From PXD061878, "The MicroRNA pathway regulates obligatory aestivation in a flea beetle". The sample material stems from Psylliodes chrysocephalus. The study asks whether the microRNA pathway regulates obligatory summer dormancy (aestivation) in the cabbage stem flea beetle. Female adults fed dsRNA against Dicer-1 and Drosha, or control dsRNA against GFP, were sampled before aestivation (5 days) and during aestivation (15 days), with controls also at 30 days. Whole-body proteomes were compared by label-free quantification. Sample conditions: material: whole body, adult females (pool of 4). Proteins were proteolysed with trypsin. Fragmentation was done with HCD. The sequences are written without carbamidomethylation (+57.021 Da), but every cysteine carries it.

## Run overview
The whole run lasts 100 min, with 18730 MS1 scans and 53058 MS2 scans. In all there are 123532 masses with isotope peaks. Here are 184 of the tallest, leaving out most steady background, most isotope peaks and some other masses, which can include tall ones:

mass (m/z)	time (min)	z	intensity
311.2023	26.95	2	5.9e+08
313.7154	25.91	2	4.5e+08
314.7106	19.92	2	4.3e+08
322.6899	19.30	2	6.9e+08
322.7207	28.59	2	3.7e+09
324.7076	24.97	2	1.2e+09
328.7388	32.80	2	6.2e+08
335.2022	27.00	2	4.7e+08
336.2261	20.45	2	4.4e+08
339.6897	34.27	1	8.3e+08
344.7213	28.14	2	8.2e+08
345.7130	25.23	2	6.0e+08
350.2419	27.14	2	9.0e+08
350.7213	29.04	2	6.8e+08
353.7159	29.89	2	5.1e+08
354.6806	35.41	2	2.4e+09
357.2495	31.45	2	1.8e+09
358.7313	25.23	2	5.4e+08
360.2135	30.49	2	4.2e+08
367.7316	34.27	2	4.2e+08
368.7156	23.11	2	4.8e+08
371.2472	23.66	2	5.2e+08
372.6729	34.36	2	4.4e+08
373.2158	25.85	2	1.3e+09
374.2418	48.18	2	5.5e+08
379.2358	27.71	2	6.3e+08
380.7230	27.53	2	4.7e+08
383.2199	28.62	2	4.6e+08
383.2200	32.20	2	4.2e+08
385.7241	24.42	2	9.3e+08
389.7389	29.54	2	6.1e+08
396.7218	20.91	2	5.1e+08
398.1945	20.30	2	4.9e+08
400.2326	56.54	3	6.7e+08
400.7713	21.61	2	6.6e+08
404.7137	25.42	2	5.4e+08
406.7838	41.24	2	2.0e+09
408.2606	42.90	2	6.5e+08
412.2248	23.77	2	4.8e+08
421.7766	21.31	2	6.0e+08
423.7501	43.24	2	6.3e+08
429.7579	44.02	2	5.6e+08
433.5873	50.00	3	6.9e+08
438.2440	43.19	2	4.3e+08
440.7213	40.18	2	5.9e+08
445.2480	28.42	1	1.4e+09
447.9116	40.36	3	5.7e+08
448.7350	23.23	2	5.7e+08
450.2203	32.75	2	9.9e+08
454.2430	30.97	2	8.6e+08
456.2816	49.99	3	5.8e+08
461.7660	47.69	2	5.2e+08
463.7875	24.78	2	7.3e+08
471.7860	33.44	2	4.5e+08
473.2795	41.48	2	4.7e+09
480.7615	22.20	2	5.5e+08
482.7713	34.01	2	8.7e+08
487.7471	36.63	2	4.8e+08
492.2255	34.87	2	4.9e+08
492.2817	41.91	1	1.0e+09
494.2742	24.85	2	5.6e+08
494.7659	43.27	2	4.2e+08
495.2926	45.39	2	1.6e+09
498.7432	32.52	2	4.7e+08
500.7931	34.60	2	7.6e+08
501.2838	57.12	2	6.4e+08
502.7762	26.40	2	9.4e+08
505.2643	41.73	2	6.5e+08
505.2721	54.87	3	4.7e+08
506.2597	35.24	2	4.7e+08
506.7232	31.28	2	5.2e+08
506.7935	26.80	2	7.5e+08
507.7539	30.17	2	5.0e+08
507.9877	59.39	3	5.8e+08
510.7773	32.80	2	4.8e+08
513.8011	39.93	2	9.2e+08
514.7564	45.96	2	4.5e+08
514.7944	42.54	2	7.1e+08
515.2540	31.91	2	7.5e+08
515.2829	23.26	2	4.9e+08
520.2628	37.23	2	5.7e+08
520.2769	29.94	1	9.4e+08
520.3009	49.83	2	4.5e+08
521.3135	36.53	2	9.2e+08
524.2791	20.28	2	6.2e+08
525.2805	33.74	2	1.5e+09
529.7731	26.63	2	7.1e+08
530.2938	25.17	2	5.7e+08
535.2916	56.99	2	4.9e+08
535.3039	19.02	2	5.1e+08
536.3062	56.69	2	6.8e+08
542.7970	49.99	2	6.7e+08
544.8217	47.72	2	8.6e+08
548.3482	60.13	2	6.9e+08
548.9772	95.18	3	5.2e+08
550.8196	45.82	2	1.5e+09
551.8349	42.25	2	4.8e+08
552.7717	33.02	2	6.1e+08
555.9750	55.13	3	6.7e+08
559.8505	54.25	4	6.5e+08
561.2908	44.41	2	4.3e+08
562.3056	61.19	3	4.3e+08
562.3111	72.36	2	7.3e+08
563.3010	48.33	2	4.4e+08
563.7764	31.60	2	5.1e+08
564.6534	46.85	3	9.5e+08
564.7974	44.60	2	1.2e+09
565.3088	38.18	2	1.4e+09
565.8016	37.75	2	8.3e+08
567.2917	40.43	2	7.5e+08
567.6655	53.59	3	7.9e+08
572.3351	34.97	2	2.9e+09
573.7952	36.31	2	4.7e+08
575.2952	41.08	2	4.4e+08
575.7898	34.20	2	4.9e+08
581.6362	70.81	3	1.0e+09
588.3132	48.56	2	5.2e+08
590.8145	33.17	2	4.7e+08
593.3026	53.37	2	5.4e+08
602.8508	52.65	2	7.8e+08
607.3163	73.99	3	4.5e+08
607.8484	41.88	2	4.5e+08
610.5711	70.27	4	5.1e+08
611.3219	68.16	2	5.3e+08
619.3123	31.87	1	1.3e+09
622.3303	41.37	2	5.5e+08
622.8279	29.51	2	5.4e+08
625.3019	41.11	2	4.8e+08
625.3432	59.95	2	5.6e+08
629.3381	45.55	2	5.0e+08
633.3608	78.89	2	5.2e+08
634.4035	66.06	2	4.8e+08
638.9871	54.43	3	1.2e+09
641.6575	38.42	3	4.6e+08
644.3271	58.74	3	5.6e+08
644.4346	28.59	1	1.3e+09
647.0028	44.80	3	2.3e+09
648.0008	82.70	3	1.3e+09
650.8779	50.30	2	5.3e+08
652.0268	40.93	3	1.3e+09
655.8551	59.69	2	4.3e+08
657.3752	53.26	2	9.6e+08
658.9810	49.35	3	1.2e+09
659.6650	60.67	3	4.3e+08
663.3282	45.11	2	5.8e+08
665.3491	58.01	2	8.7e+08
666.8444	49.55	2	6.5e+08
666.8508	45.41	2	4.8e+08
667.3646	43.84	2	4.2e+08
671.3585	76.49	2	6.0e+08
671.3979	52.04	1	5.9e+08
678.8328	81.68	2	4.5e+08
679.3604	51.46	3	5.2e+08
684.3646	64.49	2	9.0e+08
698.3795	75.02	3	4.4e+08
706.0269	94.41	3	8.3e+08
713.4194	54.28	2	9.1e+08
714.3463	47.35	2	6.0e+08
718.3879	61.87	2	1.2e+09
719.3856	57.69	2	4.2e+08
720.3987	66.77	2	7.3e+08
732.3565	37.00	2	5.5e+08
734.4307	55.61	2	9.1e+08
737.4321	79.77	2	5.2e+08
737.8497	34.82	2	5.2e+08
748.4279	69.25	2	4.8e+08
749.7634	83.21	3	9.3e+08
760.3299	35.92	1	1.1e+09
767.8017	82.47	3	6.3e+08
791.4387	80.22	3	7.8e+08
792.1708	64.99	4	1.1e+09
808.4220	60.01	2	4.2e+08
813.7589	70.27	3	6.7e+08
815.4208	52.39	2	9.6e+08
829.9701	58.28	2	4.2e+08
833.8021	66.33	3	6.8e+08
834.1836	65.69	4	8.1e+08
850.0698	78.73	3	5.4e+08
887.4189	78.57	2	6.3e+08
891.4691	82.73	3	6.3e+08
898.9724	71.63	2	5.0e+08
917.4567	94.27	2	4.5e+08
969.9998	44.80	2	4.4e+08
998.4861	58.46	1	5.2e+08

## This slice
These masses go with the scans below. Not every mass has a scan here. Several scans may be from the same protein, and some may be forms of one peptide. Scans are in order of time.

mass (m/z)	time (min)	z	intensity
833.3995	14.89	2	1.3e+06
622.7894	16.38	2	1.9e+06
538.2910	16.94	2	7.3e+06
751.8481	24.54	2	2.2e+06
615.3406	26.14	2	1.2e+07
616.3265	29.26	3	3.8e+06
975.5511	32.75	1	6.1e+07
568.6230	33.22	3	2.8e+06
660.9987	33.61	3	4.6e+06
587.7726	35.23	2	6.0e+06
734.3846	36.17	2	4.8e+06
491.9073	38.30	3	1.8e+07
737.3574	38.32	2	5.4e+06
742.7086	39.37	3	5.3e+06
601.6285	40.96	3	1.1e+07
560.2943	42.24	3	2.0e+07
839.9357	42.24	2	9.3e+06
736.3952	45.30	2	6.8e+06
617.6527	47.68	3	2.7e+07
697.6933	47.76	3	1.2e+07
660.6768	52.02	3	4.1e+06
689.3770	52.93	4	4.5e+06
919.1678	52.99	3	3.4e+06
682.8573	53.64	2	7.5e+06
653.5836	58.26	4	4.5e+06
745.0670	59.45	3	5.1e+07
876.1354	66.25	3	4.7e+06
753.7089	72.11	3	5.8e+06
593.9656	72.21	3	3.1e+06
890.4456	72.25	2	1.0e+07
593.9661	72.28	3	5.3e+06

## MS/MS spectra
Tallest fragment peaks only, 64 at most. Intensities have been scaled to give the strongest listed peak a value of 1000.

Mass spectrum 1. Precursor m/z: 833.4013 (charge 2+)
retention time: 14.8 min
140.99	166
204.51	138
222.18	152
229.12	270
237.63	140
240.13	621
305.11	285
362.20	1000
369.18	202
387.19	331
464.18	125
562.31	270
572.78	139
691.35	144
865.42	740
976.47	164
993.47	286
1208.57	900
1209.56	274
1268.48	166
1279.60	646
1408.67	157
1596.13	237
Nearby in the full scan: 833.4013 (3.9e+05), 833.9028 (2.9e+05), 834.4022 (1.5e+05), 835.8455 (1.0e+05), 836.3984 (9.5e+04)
Top candidate: unassigned

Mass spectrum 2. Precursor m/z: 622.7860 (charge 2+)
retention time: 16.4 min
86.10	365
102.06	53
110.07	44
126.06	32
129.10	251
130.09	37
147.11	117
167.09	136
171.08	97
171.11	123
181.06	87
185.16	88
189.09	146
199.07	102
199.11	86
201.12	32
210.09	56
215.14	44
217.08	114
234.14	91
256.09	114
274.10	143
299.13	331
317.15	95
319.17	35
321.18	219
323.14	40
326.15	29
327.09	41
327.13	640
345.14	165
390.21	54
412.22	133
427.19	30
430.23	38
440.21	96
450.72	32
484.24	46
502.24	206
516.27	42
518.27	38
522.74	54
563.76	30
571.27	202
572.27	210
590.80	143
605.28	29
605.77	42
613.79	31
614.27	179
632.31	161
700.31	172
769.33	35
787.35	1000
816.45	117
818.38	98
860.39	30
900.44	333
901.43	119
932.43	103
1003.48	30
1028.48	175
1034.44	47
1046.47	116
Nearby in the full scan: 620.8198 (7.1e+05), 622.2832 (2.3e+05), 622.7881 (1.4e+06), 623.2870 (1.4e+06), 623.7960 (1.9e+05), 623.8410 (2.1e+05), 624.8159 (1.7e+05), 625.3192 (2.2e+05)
Top candidate: ESGAISESYSSK (prob. 0.99)
Protein: Obscurin (PSYICH_LOCUS8494, A0A9P0GAI6)
Assignments: Imm-L/I (86.10), a1+ (102.06), y1-H2O+ (129.10), y1-NH3+ (130.09), y1+ (147.11), a2+ (189.09), b2-H2O+ (199.07), int(IS) (201.12), b2+ (217.08), y2+ (234.14), b3-H2O+ (256.09), b3+ (274.10), a4+ (317.15), y3+ (321.18), b4-H2O+ (327.13), b4+ (345.14), b5-H2O+ (440.21), y8++ (450.72), y4+ (484.24), y5+ (571.27), parent-H2O++ (613.79), parent-NH3++ (614.27), y6+ (700.31), y7-H2O+ (769.33), y7+ (787.35), y8+ (900.44), y10+ (1028.48)

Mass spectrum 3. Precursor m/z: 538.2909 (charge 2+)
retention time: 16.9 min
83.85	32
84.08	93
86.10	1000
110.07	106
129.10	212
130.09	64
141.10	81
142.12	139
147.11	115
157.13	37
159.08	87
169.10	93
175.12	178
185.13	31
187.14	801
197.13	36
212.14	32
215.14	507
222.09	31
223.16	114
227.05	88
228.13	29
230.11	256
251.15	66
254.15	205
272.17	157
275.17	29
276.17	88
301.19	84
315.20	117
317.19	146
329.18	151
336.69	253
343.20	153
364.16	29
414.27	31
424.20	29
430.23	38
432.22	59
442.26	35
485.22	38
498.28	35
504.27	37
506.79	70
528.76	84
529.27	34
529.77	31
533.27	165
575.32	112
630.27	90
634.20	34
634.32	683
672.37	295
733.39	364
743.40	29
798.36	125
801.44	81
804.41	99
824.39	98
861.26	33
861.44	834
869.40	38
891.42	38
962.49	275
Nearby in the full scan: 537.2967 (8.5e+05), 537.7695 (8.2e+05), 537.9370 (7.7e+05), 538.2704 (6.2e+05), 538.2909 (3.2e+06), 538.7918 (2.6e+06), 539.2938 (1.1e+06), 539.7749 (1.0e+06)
Top candidate: ITGAVTTDAAR (prob. 0.99)
Protein: Obscurin (PSYICH_LOCUS8494, A0A9P0GAI6)
Assignments: Imm-L/I (86.10), int(TG) (159.08), y1+ (175.12), a2+ (187.14), b2-H2O+ (197.13), b2+ (215.14), int(GAV) (228.13), int(TGA) (230.11), b3-H2O+ (254.15), a4+ (315.20), y3+ (317.19), int(TGAV) (329.18), b4+ (343.20), a5+ (414.27), y4+ (432.22), b5+ (442.26), y5+ (533.27), y6+ (634.32), y7+ (733.39), y8+ (804.41), y9+ (861.44), y10+ (962.49)

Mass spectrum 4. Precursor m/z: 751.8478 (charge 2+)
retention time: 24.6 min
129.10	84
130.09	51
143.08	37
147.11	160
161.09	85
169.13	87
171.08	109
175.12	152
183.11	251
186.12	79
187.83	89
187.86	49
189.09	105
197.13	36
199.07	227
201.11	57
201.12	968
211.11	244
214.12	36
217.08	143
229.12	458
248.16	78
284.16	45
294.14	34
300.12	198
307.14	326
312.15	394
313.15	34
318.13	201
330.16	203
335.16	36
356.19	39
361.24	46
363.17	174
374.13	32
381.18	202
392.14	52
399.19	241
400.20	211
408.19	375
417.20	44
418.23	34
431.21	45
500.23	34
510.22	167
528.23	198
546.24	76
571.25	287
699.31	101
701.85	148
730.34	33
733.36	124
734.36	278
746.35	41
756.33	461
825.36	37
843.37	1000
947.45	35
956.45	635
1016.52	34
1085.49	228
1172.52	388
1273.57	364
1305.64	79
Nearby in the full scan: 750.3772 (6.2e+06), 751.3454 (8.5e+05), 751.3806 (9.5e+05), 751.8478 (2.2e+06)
Top candidate: EVTSELSGQYTCK at M+1 (prob. 0.99)
Protein: Obscurin (PSYICH_LOCUS8494, A0A9P0GAI6)
Assignments: y1-H2O+ (129.10), y1-NH3+ (130.09), y1+ (147.11), int(TS-CO) (161.09), int(TS-H2O) (171.08), int(TS) (189.09), int(SE-H2O) (199.07), a2+ (201.12), b2-H2O+ (211.11), int(SE) (217.08), b2+ (229.12), int(TSE-H2O) (300.12), y2+ (307.14), b3-H2O+ (312.15), int(TSE) (318.13), b3+ (330.16), b4-H2O+ (399.19), y3+ (408.19), b4+ (417.20), int(TSEL) (431.21), b5-H2O+ (528.23), b5+ (546.24), y4+ (571.25), y5+ (699.31), b7+ (746.35), y6+ (756.33), y7-H2O+ (825.36), y7+ (843.37), y8+ (956.45), y9+ (1085.49), y10+ (1172.52), y11+ (1273.57)

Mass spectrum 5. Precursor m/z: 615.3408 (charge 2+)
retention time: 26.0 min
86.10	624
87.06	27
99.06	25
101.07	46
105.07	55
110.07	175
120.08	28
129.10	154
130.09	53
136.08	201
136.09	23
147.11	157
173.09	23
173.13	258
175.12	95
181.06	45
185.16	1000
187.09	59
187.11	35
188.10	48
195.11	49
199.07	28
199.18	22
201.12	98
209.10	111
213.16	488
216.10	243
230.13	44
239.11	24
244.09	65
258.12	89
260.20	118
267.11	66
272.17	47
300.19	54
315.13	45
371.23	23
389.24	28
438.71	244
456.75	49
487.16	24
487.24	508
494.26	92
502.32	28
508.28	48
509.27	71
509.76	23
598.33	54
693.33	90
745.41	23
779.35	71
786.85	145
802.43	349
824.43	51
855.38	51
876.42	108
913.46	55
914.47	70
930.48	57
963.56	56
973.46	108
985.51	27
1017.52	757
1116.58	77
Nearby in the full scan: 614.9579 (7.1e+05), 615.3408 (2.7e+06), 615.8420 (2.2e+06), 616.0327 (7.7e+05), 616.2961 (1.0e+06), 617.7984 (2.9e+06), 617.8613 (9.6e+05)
Top candidate: IVSQGENLELK (prob. 0.99)
Protein: Obscurin (PSYICH_LOCUS8494, A0A9P0GAI6)
Assignments: Imm-L/I (86.10), Imm-N (87.06), Imm-Q (101.07), y1-H2O+ (129.10), y1-NH3+ (130.09), y1+ (147.11), a2+ (185.16), int(VS) (187.11), int(SQ-CO) (188.10), b2+ (213.16), int(SQ) (216.10), int(EN) (244.09), y2+ (260.20), b3+ (300.19), int(QGE) (315.13), y3-H2O+ (371.23), y3+ (389.24), y8-H2O++ (456.75), y4+ (502.32), y9++ (509.27), y6+ (745.41), y7+ (802.43), y8-NH3+ (913.46), y8+ (930.48), y9+ (1017.52), y10+ (1116.58)

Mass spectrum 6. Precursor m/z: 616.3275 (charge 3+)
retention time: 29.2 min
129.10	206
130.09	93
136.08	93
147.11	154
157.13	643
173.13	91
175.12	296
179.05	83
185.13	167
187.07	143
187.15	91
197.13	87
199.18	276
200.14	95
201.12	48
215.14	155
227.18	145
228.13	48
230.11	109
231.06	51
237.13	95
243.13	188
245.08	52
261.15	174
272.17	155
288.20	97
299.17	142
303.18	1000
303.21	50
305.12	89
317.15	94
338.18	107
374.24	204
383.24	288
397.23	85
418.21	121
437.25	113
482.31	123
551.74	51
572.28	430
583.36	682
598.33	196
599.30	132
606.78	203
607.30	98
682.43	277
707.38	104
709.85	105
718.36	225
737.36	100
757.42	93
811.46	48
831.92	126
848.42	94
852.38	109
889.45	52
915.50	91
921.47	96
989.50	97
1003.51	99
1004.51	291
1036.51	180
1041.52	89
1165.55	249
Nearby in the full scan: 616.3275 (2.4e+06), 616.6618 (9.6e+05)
Top candidate: AINIHGTVDDEVTVHVK (prob. 0.99)
Protein: Obscurin (PSYICH_LOCUS8494, A0A9P0GAI6)
Assignments: y1-H2O+ (129.10), y1-NH3+ (130.09), y1+ (147.11), a2+ (157.13), b2+ (185.13), b3+ (299.17), int(TVH) (338.18), y3+ (383.24), y7-H2O++ (397.23), int(VTVH) (437.25), y4+ (482.31), y5+ (583.36), y6+ (682.43), b7+ (707.38), y13-NH3++ (709.85), y13++ (718.36), y7+ (811.46), y15++ (831.92), b9+ (921.47), b10+ (1036.51), y9+ (1041.52), b11+ (1165.55)

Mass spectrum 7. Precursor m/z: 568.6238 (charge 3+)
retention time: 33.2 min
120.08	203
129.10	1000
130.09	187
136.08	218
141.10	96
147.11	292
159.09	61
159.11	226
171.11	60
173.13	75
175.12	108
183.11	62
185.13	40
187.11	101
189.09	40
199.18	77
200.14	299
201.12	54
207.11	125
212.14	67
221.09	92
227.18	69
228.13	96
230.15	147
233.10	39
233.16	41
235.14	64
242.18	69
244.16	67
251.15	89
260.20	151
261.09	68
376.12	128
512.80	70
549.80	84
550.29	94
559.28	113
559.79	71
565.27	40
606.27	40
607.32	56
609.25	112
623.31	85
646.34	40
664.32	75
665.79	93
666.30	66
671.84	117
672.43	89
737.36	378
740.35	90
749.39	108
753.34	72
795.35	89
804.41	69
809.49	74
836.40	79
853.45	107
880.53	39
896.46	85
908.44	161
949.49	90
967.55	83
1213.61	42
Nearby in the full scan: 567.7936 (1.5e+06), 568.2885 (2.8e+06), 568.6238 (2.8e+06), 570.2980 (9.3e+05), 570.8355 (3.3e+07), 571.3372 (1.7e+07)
Top candidate: TKMEDMSAHADLLLK at M+1 (prob. 0.99)
Protein: Obscurin (PSYICH_LOCUS8494, A0A9P0GAI6)
Assignments: y1-H2O+ (129.10), y1-NH3+ (130.09), y1+ (147.11), b2-H2O+ (212.14), b2+ (230.15), y2-H2O+ (242.18), y2+ (260.20), int(MED) (376.12), y10++ (549.80), y11++ (607.32), b11++ (609.25), b12++ (665.79), y12++ (671.84), y6+ (672.43), y13++ (737.36), y7+ (809.49), y8+ (880.53), y9+ (967.55), y11+ (1213.61)

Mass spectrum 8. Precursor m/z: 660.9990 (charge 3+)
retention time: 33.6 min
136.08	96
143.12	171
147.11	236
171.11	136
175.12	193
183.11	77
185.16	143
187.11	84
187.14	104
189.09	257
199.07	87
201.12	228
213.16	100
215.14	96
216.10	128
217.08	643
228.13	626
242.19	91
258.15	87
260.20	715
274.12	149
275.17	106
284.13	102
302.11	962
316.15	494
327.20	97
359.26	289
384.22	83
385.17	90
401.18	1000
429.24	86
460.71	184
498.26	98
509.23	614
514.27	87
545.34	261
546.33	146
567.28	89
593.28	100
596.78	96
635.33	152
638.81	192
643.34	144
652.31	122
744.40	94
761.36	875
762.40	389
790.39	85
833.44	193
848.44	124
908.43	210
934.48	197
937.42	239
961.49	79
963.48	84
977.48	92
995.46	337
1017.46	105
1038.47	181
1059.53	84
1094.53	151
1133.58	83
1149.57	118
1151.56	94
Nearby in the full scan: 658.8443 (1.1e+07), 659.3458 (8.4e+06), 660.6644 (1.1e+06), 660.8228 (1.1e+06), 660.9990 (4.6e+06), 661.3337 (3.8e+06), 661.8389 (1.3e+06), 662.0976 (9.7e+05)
Top candidate: SEVISESVSQTASEATVQK at M+1 (prob. 0.99)
Protein: Obscurin (PSYICH_LOCUS8494, A0A9P0GAI6)
Assignments: y1+ (147.11), a2+ (189.09), b2-H2O+ (199.07), b2+ (217.08), y2-NH3+ (258.15), y2+ (275.17), b3+ (316.15), y7+ (762.40), y8+ (833.44), y9+ (934.48), y11+ (1149.57)

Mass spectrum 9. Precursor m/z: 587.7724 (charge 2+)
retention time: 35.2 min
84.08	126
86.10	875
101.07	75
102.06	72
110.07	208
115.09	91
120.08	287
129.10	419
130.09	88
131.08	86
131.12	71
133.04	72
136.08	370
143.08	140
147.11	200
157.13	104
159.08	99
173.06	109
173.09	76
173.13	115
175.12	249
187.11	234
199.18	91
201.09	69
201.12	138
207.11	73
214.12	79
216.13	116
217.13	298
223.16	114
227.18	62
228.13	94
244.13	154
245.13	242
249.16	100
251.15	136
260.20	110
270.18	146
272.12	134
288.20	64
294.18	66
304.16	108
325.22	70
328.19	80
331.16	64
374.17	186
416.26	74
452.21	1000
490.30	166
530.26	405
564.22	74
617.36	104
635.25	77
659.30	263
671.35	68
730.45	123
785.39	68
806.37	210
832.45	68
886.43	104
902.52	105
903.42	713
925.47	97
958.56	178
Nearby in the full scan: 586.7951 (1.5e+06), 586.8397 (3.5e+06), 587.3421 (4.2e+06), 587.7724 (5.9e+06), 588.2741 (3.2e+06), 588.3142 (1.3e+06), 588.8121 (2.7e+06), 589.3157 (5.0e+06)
Top candidate: DGVPFEPEER (prob. 0.99)
Protein: Obscurin (PSYICH_LOCUS8494, A0A9P0GAI6)
Assignments: Imm-E (102.06), Imm-F (120.08), b2+ (173.06), y1+ (175.12), a3+ (244.13), b3+ (272.12), y2+ (304.16), int(PFE) (374.17), y7++ (452.21), y4+ (530.26), y5+ (659.30), y6+ (806.37), y7+ (903.42)
Probably mixed in: SKDILSIEIR (2+, m/z 587.34): b2+ (216.13), y2+ (288.20), b3+ (331.16), y5+ (617.36), y6+ (730.45), y8+ (958.56)

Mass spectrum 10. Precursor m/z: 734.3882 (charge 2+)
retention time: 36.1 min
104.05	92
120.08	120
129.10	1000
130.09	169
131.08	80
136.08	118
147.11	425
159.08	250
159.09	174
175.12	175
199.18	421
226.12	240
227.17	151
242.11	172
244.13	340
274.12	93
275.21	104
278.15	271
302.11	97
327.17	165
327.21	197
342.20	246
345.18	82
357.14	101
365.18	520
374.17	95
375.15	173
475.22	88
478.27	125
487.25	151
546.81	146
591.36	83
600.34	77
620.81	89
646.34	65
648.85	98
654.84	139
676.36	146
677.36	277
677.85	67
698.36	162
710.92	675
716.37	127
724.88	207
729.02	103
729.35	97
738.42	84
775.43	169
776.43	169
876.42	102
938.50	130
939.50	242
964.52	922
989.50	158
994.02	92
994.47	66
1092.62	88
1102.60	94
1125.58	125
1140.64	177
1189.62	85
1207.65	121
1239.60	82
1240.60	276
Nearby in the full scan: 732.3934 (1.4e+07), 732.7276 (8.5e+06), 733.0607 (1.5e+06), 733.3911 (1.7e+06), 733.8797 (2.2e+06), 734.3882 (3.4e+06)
Top candidate: ASTDKPEFLISMK at M+1 (prob. 0.90)
Protein: Obscurin (PSYICH_LOCUS8494, A0A9P0GAI6)
Assignments: Imm-M (104.05), Imm-F (120.08), y1-H2O+ (129.10), y1-NH3+ (130.09), a2+ (131.08), y1+ (147.11), b2+ (159.08), int(LI-CO) (199.18), int(LI) (227.17), b3-H2O+ (242.11), int(DK) (244.13), y2+ (278.15), int(TDK-H2O) (327.17), int(TDK) (345.18), b4-H2O+ (357.14), y3+ (365.18), int(PEF) (374.17), b4+ (375.15), y4+ (478.27), int(PEFL) (487.25), y9++ (546.81), y5+ (591.36), int(PEFLI) (600.34), y11-NH3++ (646.34), y11++ (654.84), y12++ (698.36), parent-H2O++ (724.88), b7+ (729.35), y6+ (738.42), b8+ (876.42), y8+ (964.52), b9+ (989.50), y9+ (1092.62), b10+ (1102.60), b11+ (1189.62), y10+ (1207.65)

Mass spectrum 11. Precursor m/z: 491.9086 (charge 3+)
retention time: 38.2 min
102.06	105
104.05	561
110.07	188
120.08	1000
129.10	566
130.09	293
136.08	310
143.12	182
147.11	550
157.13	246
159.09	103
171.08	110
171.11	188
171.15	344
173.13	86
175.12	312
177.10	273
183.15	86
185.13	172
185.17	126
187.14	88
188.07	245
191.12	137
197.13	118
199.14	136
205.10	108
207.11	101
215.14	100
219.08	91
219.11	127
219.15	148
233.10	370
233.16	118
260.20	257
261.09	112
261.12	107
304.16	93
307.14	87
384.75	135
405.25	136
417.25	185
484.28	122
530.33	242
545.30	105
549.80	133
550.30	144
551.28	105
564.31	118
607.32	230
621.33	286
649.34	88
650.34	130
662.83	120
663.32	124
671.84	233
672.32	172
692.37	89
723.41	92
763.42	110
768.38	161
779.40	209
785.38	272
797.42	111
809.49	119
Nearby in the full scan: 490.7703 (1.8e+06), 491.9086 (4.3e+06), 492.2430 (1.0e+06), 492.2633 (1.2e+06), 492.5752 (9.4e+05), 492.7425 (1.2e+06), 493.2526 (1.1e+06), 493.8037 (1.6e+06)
Top candidate: MEDMSAHADLLLK (prob. 0.99)
Protein: Obscurin (PSYICH_LOCUS8494, A0A9P0GAI6)
Assignments: Imm-E (102.06), Imm-M (104.05), Imm-H (110.07), y1-H2O+ (129.10), y1-NH3+ (130.09), y1+ (147.11), y3++ (187.14), a2+ (233.10), y2+ (260.20), b2+ (261.09), y7++ (405.25), y9++ (484.28), y10++ (549.80), y10++ iso1 (550.30), y11++ (607.32), y12-H2O++ (662.83), y12-NH3++ (663.32), y12++ (671.84), y7+ (809.49)

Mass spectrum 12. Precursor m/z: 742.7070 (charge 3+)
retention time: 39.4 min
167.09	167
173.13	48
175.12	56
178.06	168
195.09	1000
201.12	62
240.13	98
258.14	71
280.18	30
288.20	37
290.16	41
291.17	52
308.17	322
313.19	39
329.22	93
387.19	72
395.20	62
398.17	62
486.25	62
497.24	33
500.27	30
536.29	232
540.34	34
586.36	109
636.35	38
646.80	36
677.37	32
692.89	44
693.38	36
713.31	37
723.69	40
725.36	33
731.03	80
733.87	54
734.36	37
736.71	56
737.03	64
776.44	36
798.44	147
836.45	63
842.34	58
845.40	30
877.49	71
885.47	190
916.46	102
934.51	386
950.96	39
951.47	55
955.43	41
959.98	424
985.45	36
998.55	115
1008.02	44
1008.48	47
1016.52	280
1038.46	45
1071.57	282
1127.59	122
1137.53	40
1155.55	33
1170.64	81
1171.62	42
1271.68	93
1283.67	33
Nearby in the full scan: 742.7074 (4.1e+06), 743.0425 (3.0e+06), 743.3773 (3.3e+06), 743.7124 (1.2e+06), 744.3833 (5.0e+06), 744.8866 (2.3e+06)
Top candidate: GHISCSAELTVHGTVNQLFR (prob. 0.99)
Protein: Obscurin (PSYICH_LOCUS8494, A0A9P0GAI6)
Assignments: a2+ (167.09), int(IS-CO) (173.13), y1+ (175.12), b2+ (195.09), int(IS) (201.12), int(GTV-H2O) (240.13), int(GTV) (258.14), a3+ (280.18), b3-H2O+ (290.16), b3+ (308.17), b4+ (395.20), y9++ (536.29), y11++ (636.35), y5+ (677.37), y12++ (692.89), b7+ (713.31), parent-H2O+++ (736.71), parent-NH3+++ (737.03), y6+ (776.44), y15++ (836.45), b8+ (842.34), y7+ (877.49), y16++ (916.46), y8+ (934.51), y17-H2O++ (950.96), b9+ (955.43), y17++ (959.98), y18++ (1016.52), b10-H2O+ (1038.46), y9+ (1071.57), b11-H2O+ (1137.53), b11+ (1155.55), y10+ (1170.64), y11+ (1271.68)

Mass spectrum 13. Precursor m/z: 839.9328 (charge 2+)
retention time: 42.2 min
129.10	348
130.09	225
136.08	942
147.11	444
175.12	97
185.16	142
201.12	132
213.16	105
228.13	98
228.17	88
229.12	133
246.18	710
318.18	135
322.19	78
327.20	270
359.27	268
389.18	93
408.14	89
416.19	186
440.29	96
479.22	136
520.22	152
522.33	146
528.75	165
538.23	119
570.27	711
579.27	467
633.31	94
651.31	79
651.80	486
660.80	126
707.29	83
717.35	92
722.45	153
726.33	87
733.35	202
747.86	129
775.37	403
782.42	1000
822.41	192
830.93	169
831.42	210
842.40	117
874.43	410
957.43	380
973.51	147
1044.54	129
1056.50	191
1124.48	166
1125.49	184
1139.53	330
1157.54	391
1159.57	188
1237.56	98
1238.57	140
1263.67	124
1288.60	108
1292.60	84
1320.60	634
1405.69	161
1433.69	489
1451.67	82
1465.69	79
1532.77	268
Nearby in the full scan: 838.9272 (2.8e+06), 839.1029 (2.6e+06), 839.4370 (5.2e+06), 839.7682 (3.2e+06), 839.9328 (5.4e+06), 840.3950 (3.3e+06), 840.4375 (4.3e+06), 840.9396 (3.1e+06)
Top candidate: DGSRPESLDVTYIVK (prob. 0.99)
Protein: Obscurin (PSYICH_LOCUS8494, A0A9P0GAI6)
Assignments: y1-H2O+ (129.10), y1-NH3+ (130.09), Imm-Y (136.08), y1+ (147.11), int(IV-CO) (185.16), int(SL) (201.12), int(IV) (213.16), y2-H2O+ (228.17), int(LD) (229.12), y2+ (246.18), y3+ (359.27), b4+ (416.19), y4+ (522.33), b10++ (528.75), b11-H2O++ (570.27), b11++ (579.27), b12-H2O++ (651.80), b12++ (660.80), b13++ (717.35), y6+ (722.45), y14++ (782.42), parent-H2O++ (830.93), parent-NH3++ (831.42), b8+ (842.40), b9+ (957.43), b10+ (1056.50), b11-H2O+ (1139.53), b11+ (1157.54), y11+ (1263.67), b12+ (1320.60), a13+ (1405.69), b13+ (1433.69), b14+ (1532.77)

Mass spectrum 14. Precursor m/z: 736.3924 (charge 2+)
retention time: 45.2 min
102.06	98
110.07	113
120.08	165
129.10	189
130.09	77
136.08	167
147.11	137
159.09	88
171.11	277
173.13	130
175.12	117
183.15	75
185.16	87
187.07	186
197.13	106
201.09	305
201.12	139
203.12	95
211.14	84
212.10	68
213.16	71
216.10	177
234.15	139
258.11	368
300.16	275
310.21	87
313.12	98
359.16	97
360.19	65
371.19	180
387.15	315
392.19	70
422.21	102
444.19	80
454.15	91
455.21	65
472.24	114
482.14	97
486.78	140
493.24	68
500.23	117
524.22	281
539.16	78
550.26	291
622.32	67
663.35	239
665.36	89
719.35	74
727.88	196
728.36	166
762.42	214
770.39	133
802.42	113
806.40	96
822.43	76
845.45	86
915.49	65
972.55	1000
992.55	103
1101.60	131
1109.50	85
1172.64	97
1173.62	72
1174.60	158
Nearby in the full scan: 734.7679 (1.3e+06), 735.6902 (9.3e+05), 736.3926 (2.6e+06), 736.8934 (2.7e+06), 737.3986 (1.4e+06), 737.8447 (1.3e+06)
Top candidate: IGEAEPIVLGTNMK (prob. 0.99)
Protein: a variant or close relative of Obscurin (PSYICH_LOCUS8494, A0A9P0GAI6)
Assignments: Imm-E (102.06), y1-H2O+ (129.10), y1-NH3+ (130.09), y1+ (147.11), b2+ (171.11), int(GEA) (258.11), b3+ (300.16), int(PIV) (310.21), b4+ (371.19), int(GEAE) (387.15), y3+ (392.19), a5+ (472.24), y9++ (486.78), b5+ (500.23), y5+ (550.26), y6+ (663.35), parent-NH3++ (727.88), y7+ (762.42), y9+ (972.55), y10+ (1101.60), y11+ (1172.64)

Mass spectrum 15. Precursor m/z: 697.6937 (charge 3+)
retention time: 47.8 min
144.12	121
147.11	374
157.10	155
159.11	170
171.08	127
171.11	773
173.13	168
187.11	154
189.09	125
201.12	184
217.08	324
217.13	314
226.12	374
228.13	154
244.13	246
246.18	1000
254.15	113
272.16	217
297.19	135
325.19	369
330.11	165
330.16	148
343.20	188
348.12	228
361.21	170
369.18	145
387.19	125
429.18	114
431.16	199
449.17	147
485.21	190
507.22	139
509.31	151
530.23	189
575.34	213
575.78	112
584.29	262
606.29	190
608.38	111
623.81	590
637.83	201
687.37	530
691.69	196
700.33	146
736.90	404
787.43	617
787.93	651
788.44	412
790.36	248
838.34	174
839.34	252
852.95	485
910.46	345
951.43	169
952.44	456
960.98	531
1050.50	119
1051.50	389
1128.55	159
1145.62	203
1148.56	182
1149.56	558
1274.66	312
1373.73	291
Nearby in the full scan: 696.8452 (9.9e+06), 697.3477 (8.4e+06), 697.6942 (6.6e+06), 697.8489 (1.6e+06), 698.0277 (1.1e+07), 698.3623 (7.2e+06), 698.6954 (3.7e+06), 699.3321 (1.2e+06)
Top candidate: GLTDMTVVENDKNVTLDVK (prob. 0.99)
Protein: Obscurin (PSYICH_LOCUS8494, A0A9P0GAI6)
Assignments: y1+ (147.11), b2+ (171.11), int(TV-CO) (173.13), int(TD-CO) (189.09), int(TV) (201.12), int(TD) (217.08), int(DK) (244.13), y2+ (246.18), b3-H2O+ (254.15), b3+ (272.16), int(TDM-H2O) (330.11), int(LTD) (330.16), y3-H2O+ (343.20), int(TDM) (348.12), y3+ (361.21), b4-H2O+ (369.18), b4+ (387.19), int(TDMT) (449.17), y5+ (575.34), y11++ (637.83), y12++ (687.37), parent-H2O+++ (691.69), b7-H2O+ (700.33), y13++ (736.90), y14++ (787.43), y14++ iso1 (787.93), y15++ (852.95), y16++ (910.46), y17++ (960.98), y10+ (1145.62), y11+ (1274.66), y12+ (1373.73)

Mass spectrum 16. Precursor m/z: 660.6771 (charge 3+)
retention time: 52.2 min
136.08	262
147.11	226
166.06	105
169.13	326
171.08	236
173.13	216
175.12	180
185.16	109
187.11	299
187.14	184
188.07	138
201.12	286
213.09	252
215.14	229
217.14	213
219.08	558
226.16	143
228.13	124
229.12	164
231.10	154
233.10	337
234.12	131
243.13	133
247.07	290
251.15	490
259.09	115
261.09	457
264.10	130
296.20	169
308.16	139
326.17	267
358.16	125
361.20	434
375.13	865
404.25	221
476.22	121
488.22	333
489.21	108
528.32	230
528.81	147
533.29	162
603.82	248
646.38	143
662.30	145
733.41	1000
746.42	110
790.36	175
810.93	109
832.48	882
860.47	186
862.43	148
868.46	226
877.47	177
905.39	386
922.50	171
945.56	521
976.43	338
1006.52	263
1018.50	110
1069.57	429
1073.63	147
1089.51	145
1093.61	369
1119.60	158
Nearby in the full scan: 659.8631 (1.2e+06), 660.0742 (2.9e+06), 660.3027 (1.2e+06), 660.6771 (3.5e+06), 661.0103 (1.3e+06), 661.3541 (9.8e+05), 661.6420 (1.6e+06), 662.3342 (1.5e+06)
Top candidate: MEVEVEGIPKPSVQFYK (prob. 0.90)
Protein: Obscurin (PSYICH_LOCUS8494, A0A9P0GAI6)
Assignments: Imm-Y (136.08), y1+ (147.11), a2+ (233.10), b2+ (261.09), y13++ (746.42), y14++ (810.93), y15++ (860.47), y7+ (868.46), y9+ (1093.61)

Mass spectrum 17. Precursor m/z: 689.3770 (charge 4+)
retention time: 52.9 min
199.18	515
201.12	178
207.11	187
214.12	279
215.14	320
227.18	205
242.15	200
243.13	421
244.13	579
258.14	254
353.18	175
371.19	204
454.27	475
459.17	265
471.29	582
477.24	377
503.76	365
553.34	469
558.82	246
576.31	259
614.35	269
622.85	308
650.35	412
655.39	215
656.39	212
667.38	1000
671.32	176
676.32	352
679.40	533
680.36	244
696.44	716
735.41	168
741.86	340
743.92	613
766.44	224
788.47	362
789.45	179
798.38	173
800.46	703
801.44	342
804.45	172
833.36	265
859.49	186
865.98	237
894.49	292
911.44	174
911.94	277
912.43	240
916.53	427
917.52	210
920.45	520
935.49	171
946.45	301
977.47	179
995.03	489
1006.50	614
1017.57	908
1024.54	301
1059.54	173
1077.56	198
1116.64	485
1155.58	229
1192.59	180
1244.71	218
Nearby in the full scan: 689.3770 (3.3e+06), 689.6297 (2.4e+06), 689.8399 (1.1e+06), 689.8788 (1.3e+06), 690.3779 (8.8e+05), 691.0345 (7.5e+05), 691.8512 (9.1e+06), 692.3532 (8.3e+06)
Top candidate: KDPIVNVGGSGMLELQVTGYPKPNIK (prob. 0.99)
Protein: Obscurin (PSYICH_LOCUS8494, A0A9P0GAI6)
Assignments: int(VT) (201.12), int(VN) (214.12), int(LE-CO) (215.14), int(LQ) (242.15), int(LE) (243.13), b2+ (244.13), int(VTG) (258.14), int(ELQ-H2O) (353.18), int(ELQ) (371.19), b4+ (454.27), y4+ (471.29), b5+ (553.34), y10++ (558.82), y11-NH3++ (614.35), y11++ (622.85), b6-NH3+ (650.35), b6+ (667.38), y12++ (679.40), y6+ (696.44), y13-NH3++ (735.41), y13++ (743.92), b7+ (766.44), y14++ (800.46), y15++ (865.98), y16++ (894.49), y8+ (916.53), y19++ (995.03), y9+ (1017.57), b11+ (1024.54), y10+ (1116.64), b12+ (1155.58), y11+ (1244.71)

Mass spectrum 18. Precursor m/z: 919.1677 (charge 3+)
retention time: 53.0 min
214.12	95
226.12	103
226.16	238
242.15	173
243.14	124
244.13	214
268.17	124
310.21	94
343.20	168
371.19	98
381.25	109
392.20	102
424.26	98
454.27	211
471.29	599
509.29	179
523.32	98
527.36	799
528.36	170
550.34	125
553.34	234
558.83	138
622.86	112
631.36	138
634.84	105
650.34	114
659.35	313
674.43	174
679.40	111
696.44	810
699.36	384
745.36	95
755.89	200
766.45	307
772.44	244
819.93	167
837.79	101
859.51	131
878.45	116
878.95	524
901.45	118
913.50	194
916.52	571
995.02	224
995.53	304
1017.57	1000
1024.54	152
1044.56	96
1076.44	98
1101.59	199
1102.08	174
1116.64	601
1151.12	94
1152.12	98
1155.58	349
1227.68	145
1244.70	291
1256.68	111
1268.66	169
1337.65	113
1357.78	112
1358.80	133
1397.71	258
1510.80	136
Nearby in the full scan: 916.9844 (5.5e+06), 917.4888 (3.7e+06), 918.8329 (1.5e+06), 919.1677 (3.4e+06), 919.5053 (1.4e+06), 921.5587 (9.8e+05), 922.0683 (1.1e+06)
Top candidate: KDPIVNVGGSGMLELQVTGYPKPNIK at M+1 (prob. 0.99)
Protein: Obscurin (PSYICH_LOCUS8494, A0A9P0GAI6)
Assignments: int(VN) (214.12), b2-H2O+ (226.12), int(PK) (226.16), int(LQ) (242.15), int(LE) (243.14), b2+ (244.13), b5-H2O++ (268.17), int(PIV) (310.21), int(ELQ) (371.19), int(PIVN) (424.26), b4+ (454.27), y4+ (471.29), y9++ (509.29), int(PIVNV) (523.32), int(PKPNI) (550.34), b5+ (553.34), y10++ (558.83), y11++ (622.86), b13++ (634.84), b6-NH3+ (650.34), y12++ (679.40), y6+ (696.44), b14++ (699.36), b15++ (755.89), b7+ (766.45), b16++ (819.93), y24+++ (837.79), y7+ (859.51), y8+ (916.52), y19++ (995.02), y19++ iso1 (995.53), y9+ (1017.57), b11+ (1024.54), y20++ (1044.56), y21++ (1101.59), y10+ (1116.64), y22++ (1151.12), b12+ (1155.58), y11-NH3+ (1227.68), y11+ (1244.70), b13+ (1268.66), y12+ (1357.78), y12+ iso1 (1358.80), b14+ (1397.71), b15+ (1510.80)

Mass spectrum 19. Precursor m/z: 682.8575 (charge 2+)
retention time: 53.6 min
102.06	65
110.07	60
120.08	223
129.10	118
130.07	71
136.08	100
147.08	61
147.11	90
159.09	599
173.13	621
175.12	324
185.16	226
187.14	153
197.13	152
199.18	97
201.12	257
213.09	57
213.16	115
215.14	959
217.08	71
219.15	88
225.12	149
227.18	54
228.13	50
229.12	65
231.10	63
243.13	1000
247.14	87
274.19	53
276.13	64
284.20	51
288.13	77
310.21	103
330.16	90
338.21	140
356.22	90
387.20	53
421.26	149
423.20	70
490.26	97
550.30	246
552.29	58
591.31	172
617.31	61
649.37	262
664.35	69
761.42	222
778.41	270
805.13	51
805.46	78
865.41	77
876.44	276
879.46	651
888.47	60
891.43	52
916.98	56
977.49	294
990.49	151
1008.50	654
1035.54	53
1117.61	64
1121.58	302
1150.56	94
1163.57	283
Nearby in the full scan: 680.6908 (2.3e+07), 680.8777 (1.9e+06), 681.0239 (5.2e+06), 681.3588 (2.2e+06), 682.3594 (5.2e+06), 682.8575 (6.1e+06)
Top candidate: ELIETEVEFVR at M+1 (prob. 0.99)
Protein: Obscurin (PSYICH_LOCUS8494, A0A9P0GAI6)
Assignments: a1+ (102.06), Imm-F (120.08), y1+ (175.12), int(LI-CO) (199.18), int(EV-CO) (201.12), int(ET-H2O) (213.09), a2+ (215.14), int(FV-CO) (219.15), b2-H2O+ (225.12), int(LI) (227.18), int(EV) (229.12), int(ET) (231.10), b2+ (243.13), int(FV) (247.14), y2+ (274.19), int(TEV) (330.16), b3-H2O+ (338.21), b3+ (356.22), y3+ (421.26), y4+ (550.30), y9-H2O++ (552.29), y5+ (649.37), y6+ (778.41), y7+ (879.46), y8-H2O+ (990.49), y8+ (1008.50), y9+ (1121.58)

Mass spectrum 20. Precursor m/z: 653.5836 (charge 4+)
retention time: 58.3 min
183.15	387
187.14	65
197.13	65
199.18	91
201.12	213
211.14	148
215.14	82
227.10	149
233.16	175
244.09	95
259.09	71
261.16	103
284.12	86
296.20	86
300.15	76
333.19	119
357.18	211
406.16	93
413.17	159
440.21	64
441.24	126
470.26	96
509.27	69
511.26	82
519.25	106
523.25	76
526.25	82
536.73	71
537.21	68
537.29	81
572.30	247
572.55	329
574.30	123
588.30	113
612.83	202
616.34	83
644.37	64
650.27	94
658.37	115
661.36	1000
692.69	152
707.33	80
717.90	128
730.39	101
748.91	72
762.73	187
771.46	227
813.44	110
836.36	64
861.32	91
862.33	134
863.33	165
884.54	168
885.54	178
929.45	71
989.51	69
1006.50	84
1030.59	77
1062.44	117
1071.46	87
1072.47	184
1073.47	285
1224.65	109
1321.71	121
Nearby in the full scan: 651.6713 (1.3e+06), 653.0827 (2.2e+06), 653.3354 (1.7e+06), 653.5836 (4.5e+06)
Top candidate: IFEEMPEGEILPPGEKPVFHWK at M+2 (prob. 0.90)
Protein: Obscurin (PSYICH_LOCUS8494, A0A9P0GAI6)
Assignments: a2+ (233.16), b2+ (261.16), int(PEG) (284.12), int(GEI) (300.15), y2+ (333.19), int(FEE) (406.16), int(PEGE) (413.17), y11+++ (441.24), int(PPGEK) (509.27), b4+ (519.25), int(PEGEI) (526.25), y10++ (612.83), y11++ (661.36), y12++ (717.90), y6+ (813.44), b9+ (1062.44), y10+ (1224.65), y11+ (1321.71)

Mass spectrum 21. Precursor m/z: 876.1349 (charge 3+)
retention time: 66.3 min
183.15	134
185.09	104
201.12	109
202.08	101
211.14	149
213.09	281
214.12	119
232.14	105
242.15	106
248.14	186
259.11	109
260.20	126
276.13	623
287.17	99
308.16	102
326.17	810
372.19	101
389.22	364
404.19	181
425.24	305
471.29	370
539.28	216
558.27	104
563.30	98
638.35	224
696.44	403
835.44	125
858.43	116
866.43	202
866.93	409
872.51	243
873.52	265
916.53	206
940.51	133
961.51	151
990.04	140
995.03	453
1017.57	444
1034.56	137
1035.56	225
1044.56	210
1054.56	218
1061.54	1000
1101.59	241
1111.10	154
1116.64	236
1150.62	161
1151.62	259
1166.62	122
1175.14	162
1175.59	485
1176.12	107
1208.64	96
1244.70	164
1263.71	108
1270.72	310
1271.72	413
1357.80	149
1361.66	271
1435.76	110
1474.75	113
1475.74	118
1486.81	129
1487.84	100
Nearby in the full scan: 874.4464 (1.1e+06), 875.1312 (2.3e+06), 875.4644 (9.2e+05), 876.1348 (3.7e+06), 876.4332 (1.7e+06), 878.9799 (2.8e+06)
Against scan 17, the neutral mass is about 128.10 Da lighter. Shared peaks include that scan's y4+, y6+, y8+, y9+, y10+, y11+ and y19++. Moved by the same mass: that scan's b4+ to 326.17 (b3+ here), b5+ to 425.24 (b4+ here), b6+ to 539.28 (b5+ here), b7+ to 638.35 (b6+ here).
Top candidate: DPIVNVGGSGMLELQVTGYPKPNIK (prob. 0.99)
Protein: Obscurin (PSYICH_LOCUS8494, A0A9P0GAI6)
Assignments: int(PI-CO) (183.15), a2+ (185.09), int(VT) (201.12), int(GGS) (202.08), int(PI) (211.14), b2+ (213.09), int(VN) (214.12), int(LQ) (242.15), int(GGSG) (259.11), y2+ (260.20), b3-H2O+ (308.16), b3+ (326.17), b4+ (425.24), y4+ (471.29), b5+ (539.28), b6+ (638.35), y6+ (696.44), y8+ (916.53), y19++ (995.03), y9+ (1017.57), y20-H2O++ (1035.56), y20++ (1044.56), y21++ (1101.59), y10+ (1116.64), b23-NH3++ (1175.59), y11+ (1244.70), y12+ (1357.80), y13+ (1486.81)
Probably mixed in: QFLWNPETNQFLGR (2+, m/z 875.44): y2+ (232.14), b2+ (276.13), b3+ (389.22), y7+ (835.44), y9+ (1061.54), y11+ (1361.66), y12+ (1474.75)

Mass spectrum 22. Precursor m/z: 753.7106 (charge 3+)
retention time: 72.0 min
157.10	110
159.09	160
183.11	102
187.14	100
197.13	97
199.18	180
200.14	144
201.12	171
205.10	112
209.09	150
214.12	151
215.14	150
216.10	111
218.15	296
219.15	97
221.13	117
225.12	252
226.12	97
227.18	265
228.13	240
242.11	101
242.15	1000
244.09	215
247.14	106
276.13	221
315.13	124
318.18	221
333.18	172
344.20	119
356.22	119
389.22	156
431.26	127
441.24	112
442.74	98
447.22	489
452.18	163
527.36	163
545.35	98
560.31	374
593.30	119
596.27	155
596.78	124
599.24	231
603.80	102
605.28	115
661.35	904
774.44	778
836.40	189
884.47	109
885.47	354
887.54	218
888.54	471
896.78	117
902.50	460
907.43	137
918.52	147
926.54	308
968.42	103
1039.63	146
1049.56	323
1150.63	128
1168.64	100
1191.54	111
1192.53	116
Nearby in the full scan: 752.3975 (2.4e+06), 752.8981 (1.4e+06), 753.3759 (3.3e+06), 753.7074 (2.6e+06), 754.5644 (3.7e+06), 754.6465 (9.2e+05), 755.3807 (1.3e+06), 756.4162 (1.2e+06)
Top candidate: LQFGFNEASNTFQLTINDAK at M+1 (prob. 0.99)
Protein: Obscurin (PSYICH_LOCUS8494, A0A9P0GAI6)
Assignments: int(LT-CO) (187.14), int(LT-H2O) (197.13), y2-H2O+ (200.14), y2-NH3+ (201.12), int(FG) (205.10), int(LT) (215.14), int(NT) (216.10), y2+ (218.15), b2-NH3+ (225.12), int(IN) (228.13), b2+ (242.15), int(NE) (244.09), int(QF) (276.13), int(NEA) (315.13), y3+ (333.18), b3+ (389.22), y8-H2O++ (442.74), y4+ (447.22), y5+ (560.31), b5+ (593.30), y6+ (661.35), y7+ (774.44), b7+ (836.40), y8-NH3+ (885.47), y8+ (902.50), b8+ (907.43), y9+ (1049.56), b11-H2O+ (1191.54), b11-NH3+ (1192.53)

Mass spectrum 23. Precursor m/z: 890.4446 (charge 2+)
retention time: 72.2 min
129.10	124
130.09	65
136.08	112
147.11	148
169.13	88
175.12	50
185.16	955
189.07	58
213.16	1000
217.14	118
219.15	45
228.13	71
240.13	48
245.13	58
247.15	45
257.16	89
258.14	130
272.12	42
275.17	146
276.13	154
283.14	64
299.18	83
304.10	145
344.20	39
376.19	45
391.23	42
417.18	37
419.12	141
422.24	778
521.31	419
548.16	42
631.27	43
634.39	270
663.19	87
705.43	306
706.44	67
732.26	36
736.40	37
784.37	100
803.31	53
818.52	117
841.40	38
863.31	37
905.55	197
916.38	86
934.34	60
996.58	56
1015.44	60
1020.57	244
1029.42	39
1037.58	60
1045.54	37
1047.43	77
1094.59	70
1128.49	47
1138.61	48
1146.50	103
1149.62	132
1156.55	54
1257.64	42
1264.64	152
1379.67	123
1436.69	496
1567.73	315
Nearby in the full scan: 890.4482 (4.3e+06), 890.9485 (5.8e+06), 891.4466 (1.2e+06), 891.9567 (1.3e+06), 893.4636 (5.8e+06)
Top candidate: VLMGDDEDSLALVFQK (prob. 0.99)
Protein: Obscurin (PSYICH_LOCUS8494, A0A9P0GAI6)
Assignments: y1-H2O+ (129.10), y1-NH3+ (130.09), y1+ (147.11), a2+ (185.16), int(MG) (189.07), b2+ (213.16), int(LM-CO) (217.14), int(VF-CO) (219.15), int(LM) (245.13), int(VF) (247.15), y2-H2O+ (257.16), y2-NH3+ (258.14), y2+ (275.17), int(FQ) (276.13), int(MGD) (304.10), b3+ (344.20), int(LMGD) (417.18), int(MGDD) (419.12), y3+ (422.24), y4+ (521.31), y5+ (634.39), y6+ (705.43), y14++ (784.37), y7+ (818.52), y8+ (905.55), y9+ (1020.57), b11-H2O+ (1128.49), b11+ (1146.50), y10+ (1149.62), y11+ (1264.64), y12+ (1379.67), y13+ (1436.69), y14+ (1567.73)

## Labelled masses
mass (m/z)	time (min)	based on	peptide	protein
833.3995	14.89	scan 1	unknown	-
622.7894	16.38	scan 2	ESGAISESYSSK	Obscurin (A0A9P0GAI6)
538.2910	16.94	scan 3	ITGAVTTDAAR	Obscurin (A0A9P0GAI6)
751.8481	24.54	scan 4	EVTSELSGQYTCK at M+1	Obscurin (A0A9P0GAI6)
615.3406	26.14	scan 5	IVSQGENLELK	Obscurin (A0A9P0GAI6)
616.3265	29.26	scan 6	AINIHGTVDDEVTVHVK	Obscurin (A0A9P0GAI6)
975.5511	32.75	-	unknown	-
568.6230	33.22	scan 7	TKMEDMSAHADLLLK at M+1	Obscurin (A0A9P0GAI6)
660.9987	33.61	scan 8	SEVISESVSQTASEATVQK at M+1	Obscurin (A0A9P0GAI6)
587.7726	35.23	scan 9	DGVPFEPEER	Obscurin (A0A9P0GAI6)
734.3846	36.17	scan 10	ASTDKPEFLISMK at M+1	Obscurin (A0A9P0GAI6)
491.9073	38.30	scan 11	MEDMSAHADLLLK	Obscurin (A0A9P0GAI6)
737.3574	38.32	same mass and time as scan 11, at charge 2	MEDMSAHADLLLK	Obscurin (A0A9P0GAI6)
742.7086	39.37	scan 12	GHISCSAELTVHGTVNQLFR	Obscurin (A0A9P0GAI6)
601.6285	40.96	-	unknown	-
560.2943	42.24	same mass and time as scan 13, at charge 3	DGSRPESLDVTYIVK	Obscurin (A0A9P0GAI6)
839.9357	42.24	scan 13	DGSRPESLDVTYIVK	Obscurin (A0A9P0GAI6)
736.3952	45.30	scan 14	IGEAEPIVLGTNMK	a variant or close relative of Obscurin (A0A9P0GAI6)
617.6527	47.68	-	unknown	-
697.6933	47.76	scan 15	GLTDMTVVENDKNVTLDVK	Obscurin (A0A9P0GAI6)
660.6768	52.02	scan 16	MEVEVEGIPKPSVQFYK	Obscurin (A0A9P0GAI6)
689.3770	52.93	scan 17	KDPIVNVGGSGMLELQVTGYPKPNIK	Obscurin (A0A9P0GAI6)
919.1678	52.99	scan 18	KDPIVNVGGSGMLELQVTGYPKPNIK at M+1	Obscurin (A0A9P0GAI6)
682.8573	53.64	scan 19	ELIETEVEFVR at M+1	Obscurin (A0A9P0GAI6)
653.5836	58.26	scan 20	IFEEMPEGEILPPGEKPVFHWK at M+2	Obscurin (A0A9P0GAI6)
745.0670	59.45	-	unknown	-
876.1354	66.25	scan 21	DPIVNVGGSGMLELQVTGYPKPNIK	Obscurin (A0A9P0GAI6)
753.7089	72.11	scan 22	LQFGFNEASNTFQLTINDAK at M+1	Obscurin (A0A9P0GAI6)
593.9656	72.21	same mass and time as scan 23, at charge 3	VLMGDDEDSLALVFQK	Obscurin (A0A9P0GAI6)
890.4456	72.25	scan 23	VLMGDDEDSLALVFQK	Obscurin (A0A9P0GAI6)
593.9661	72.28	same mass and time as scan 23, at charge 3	VLMGDDEDSLALVFQK	Obscurin (A0A9P0GAI6)

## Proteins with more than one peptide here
- Scans 2, 3, 4, 5, 6, 7, 8, 9, 10, 11, 12, 13, 14, 15, 16, 17, 18, 19, 20, 21, 22 and 23: 21 peptides of Obscurin (PSYICH_LOCUS8494, A0A9P0GAI6) or of its close relatives.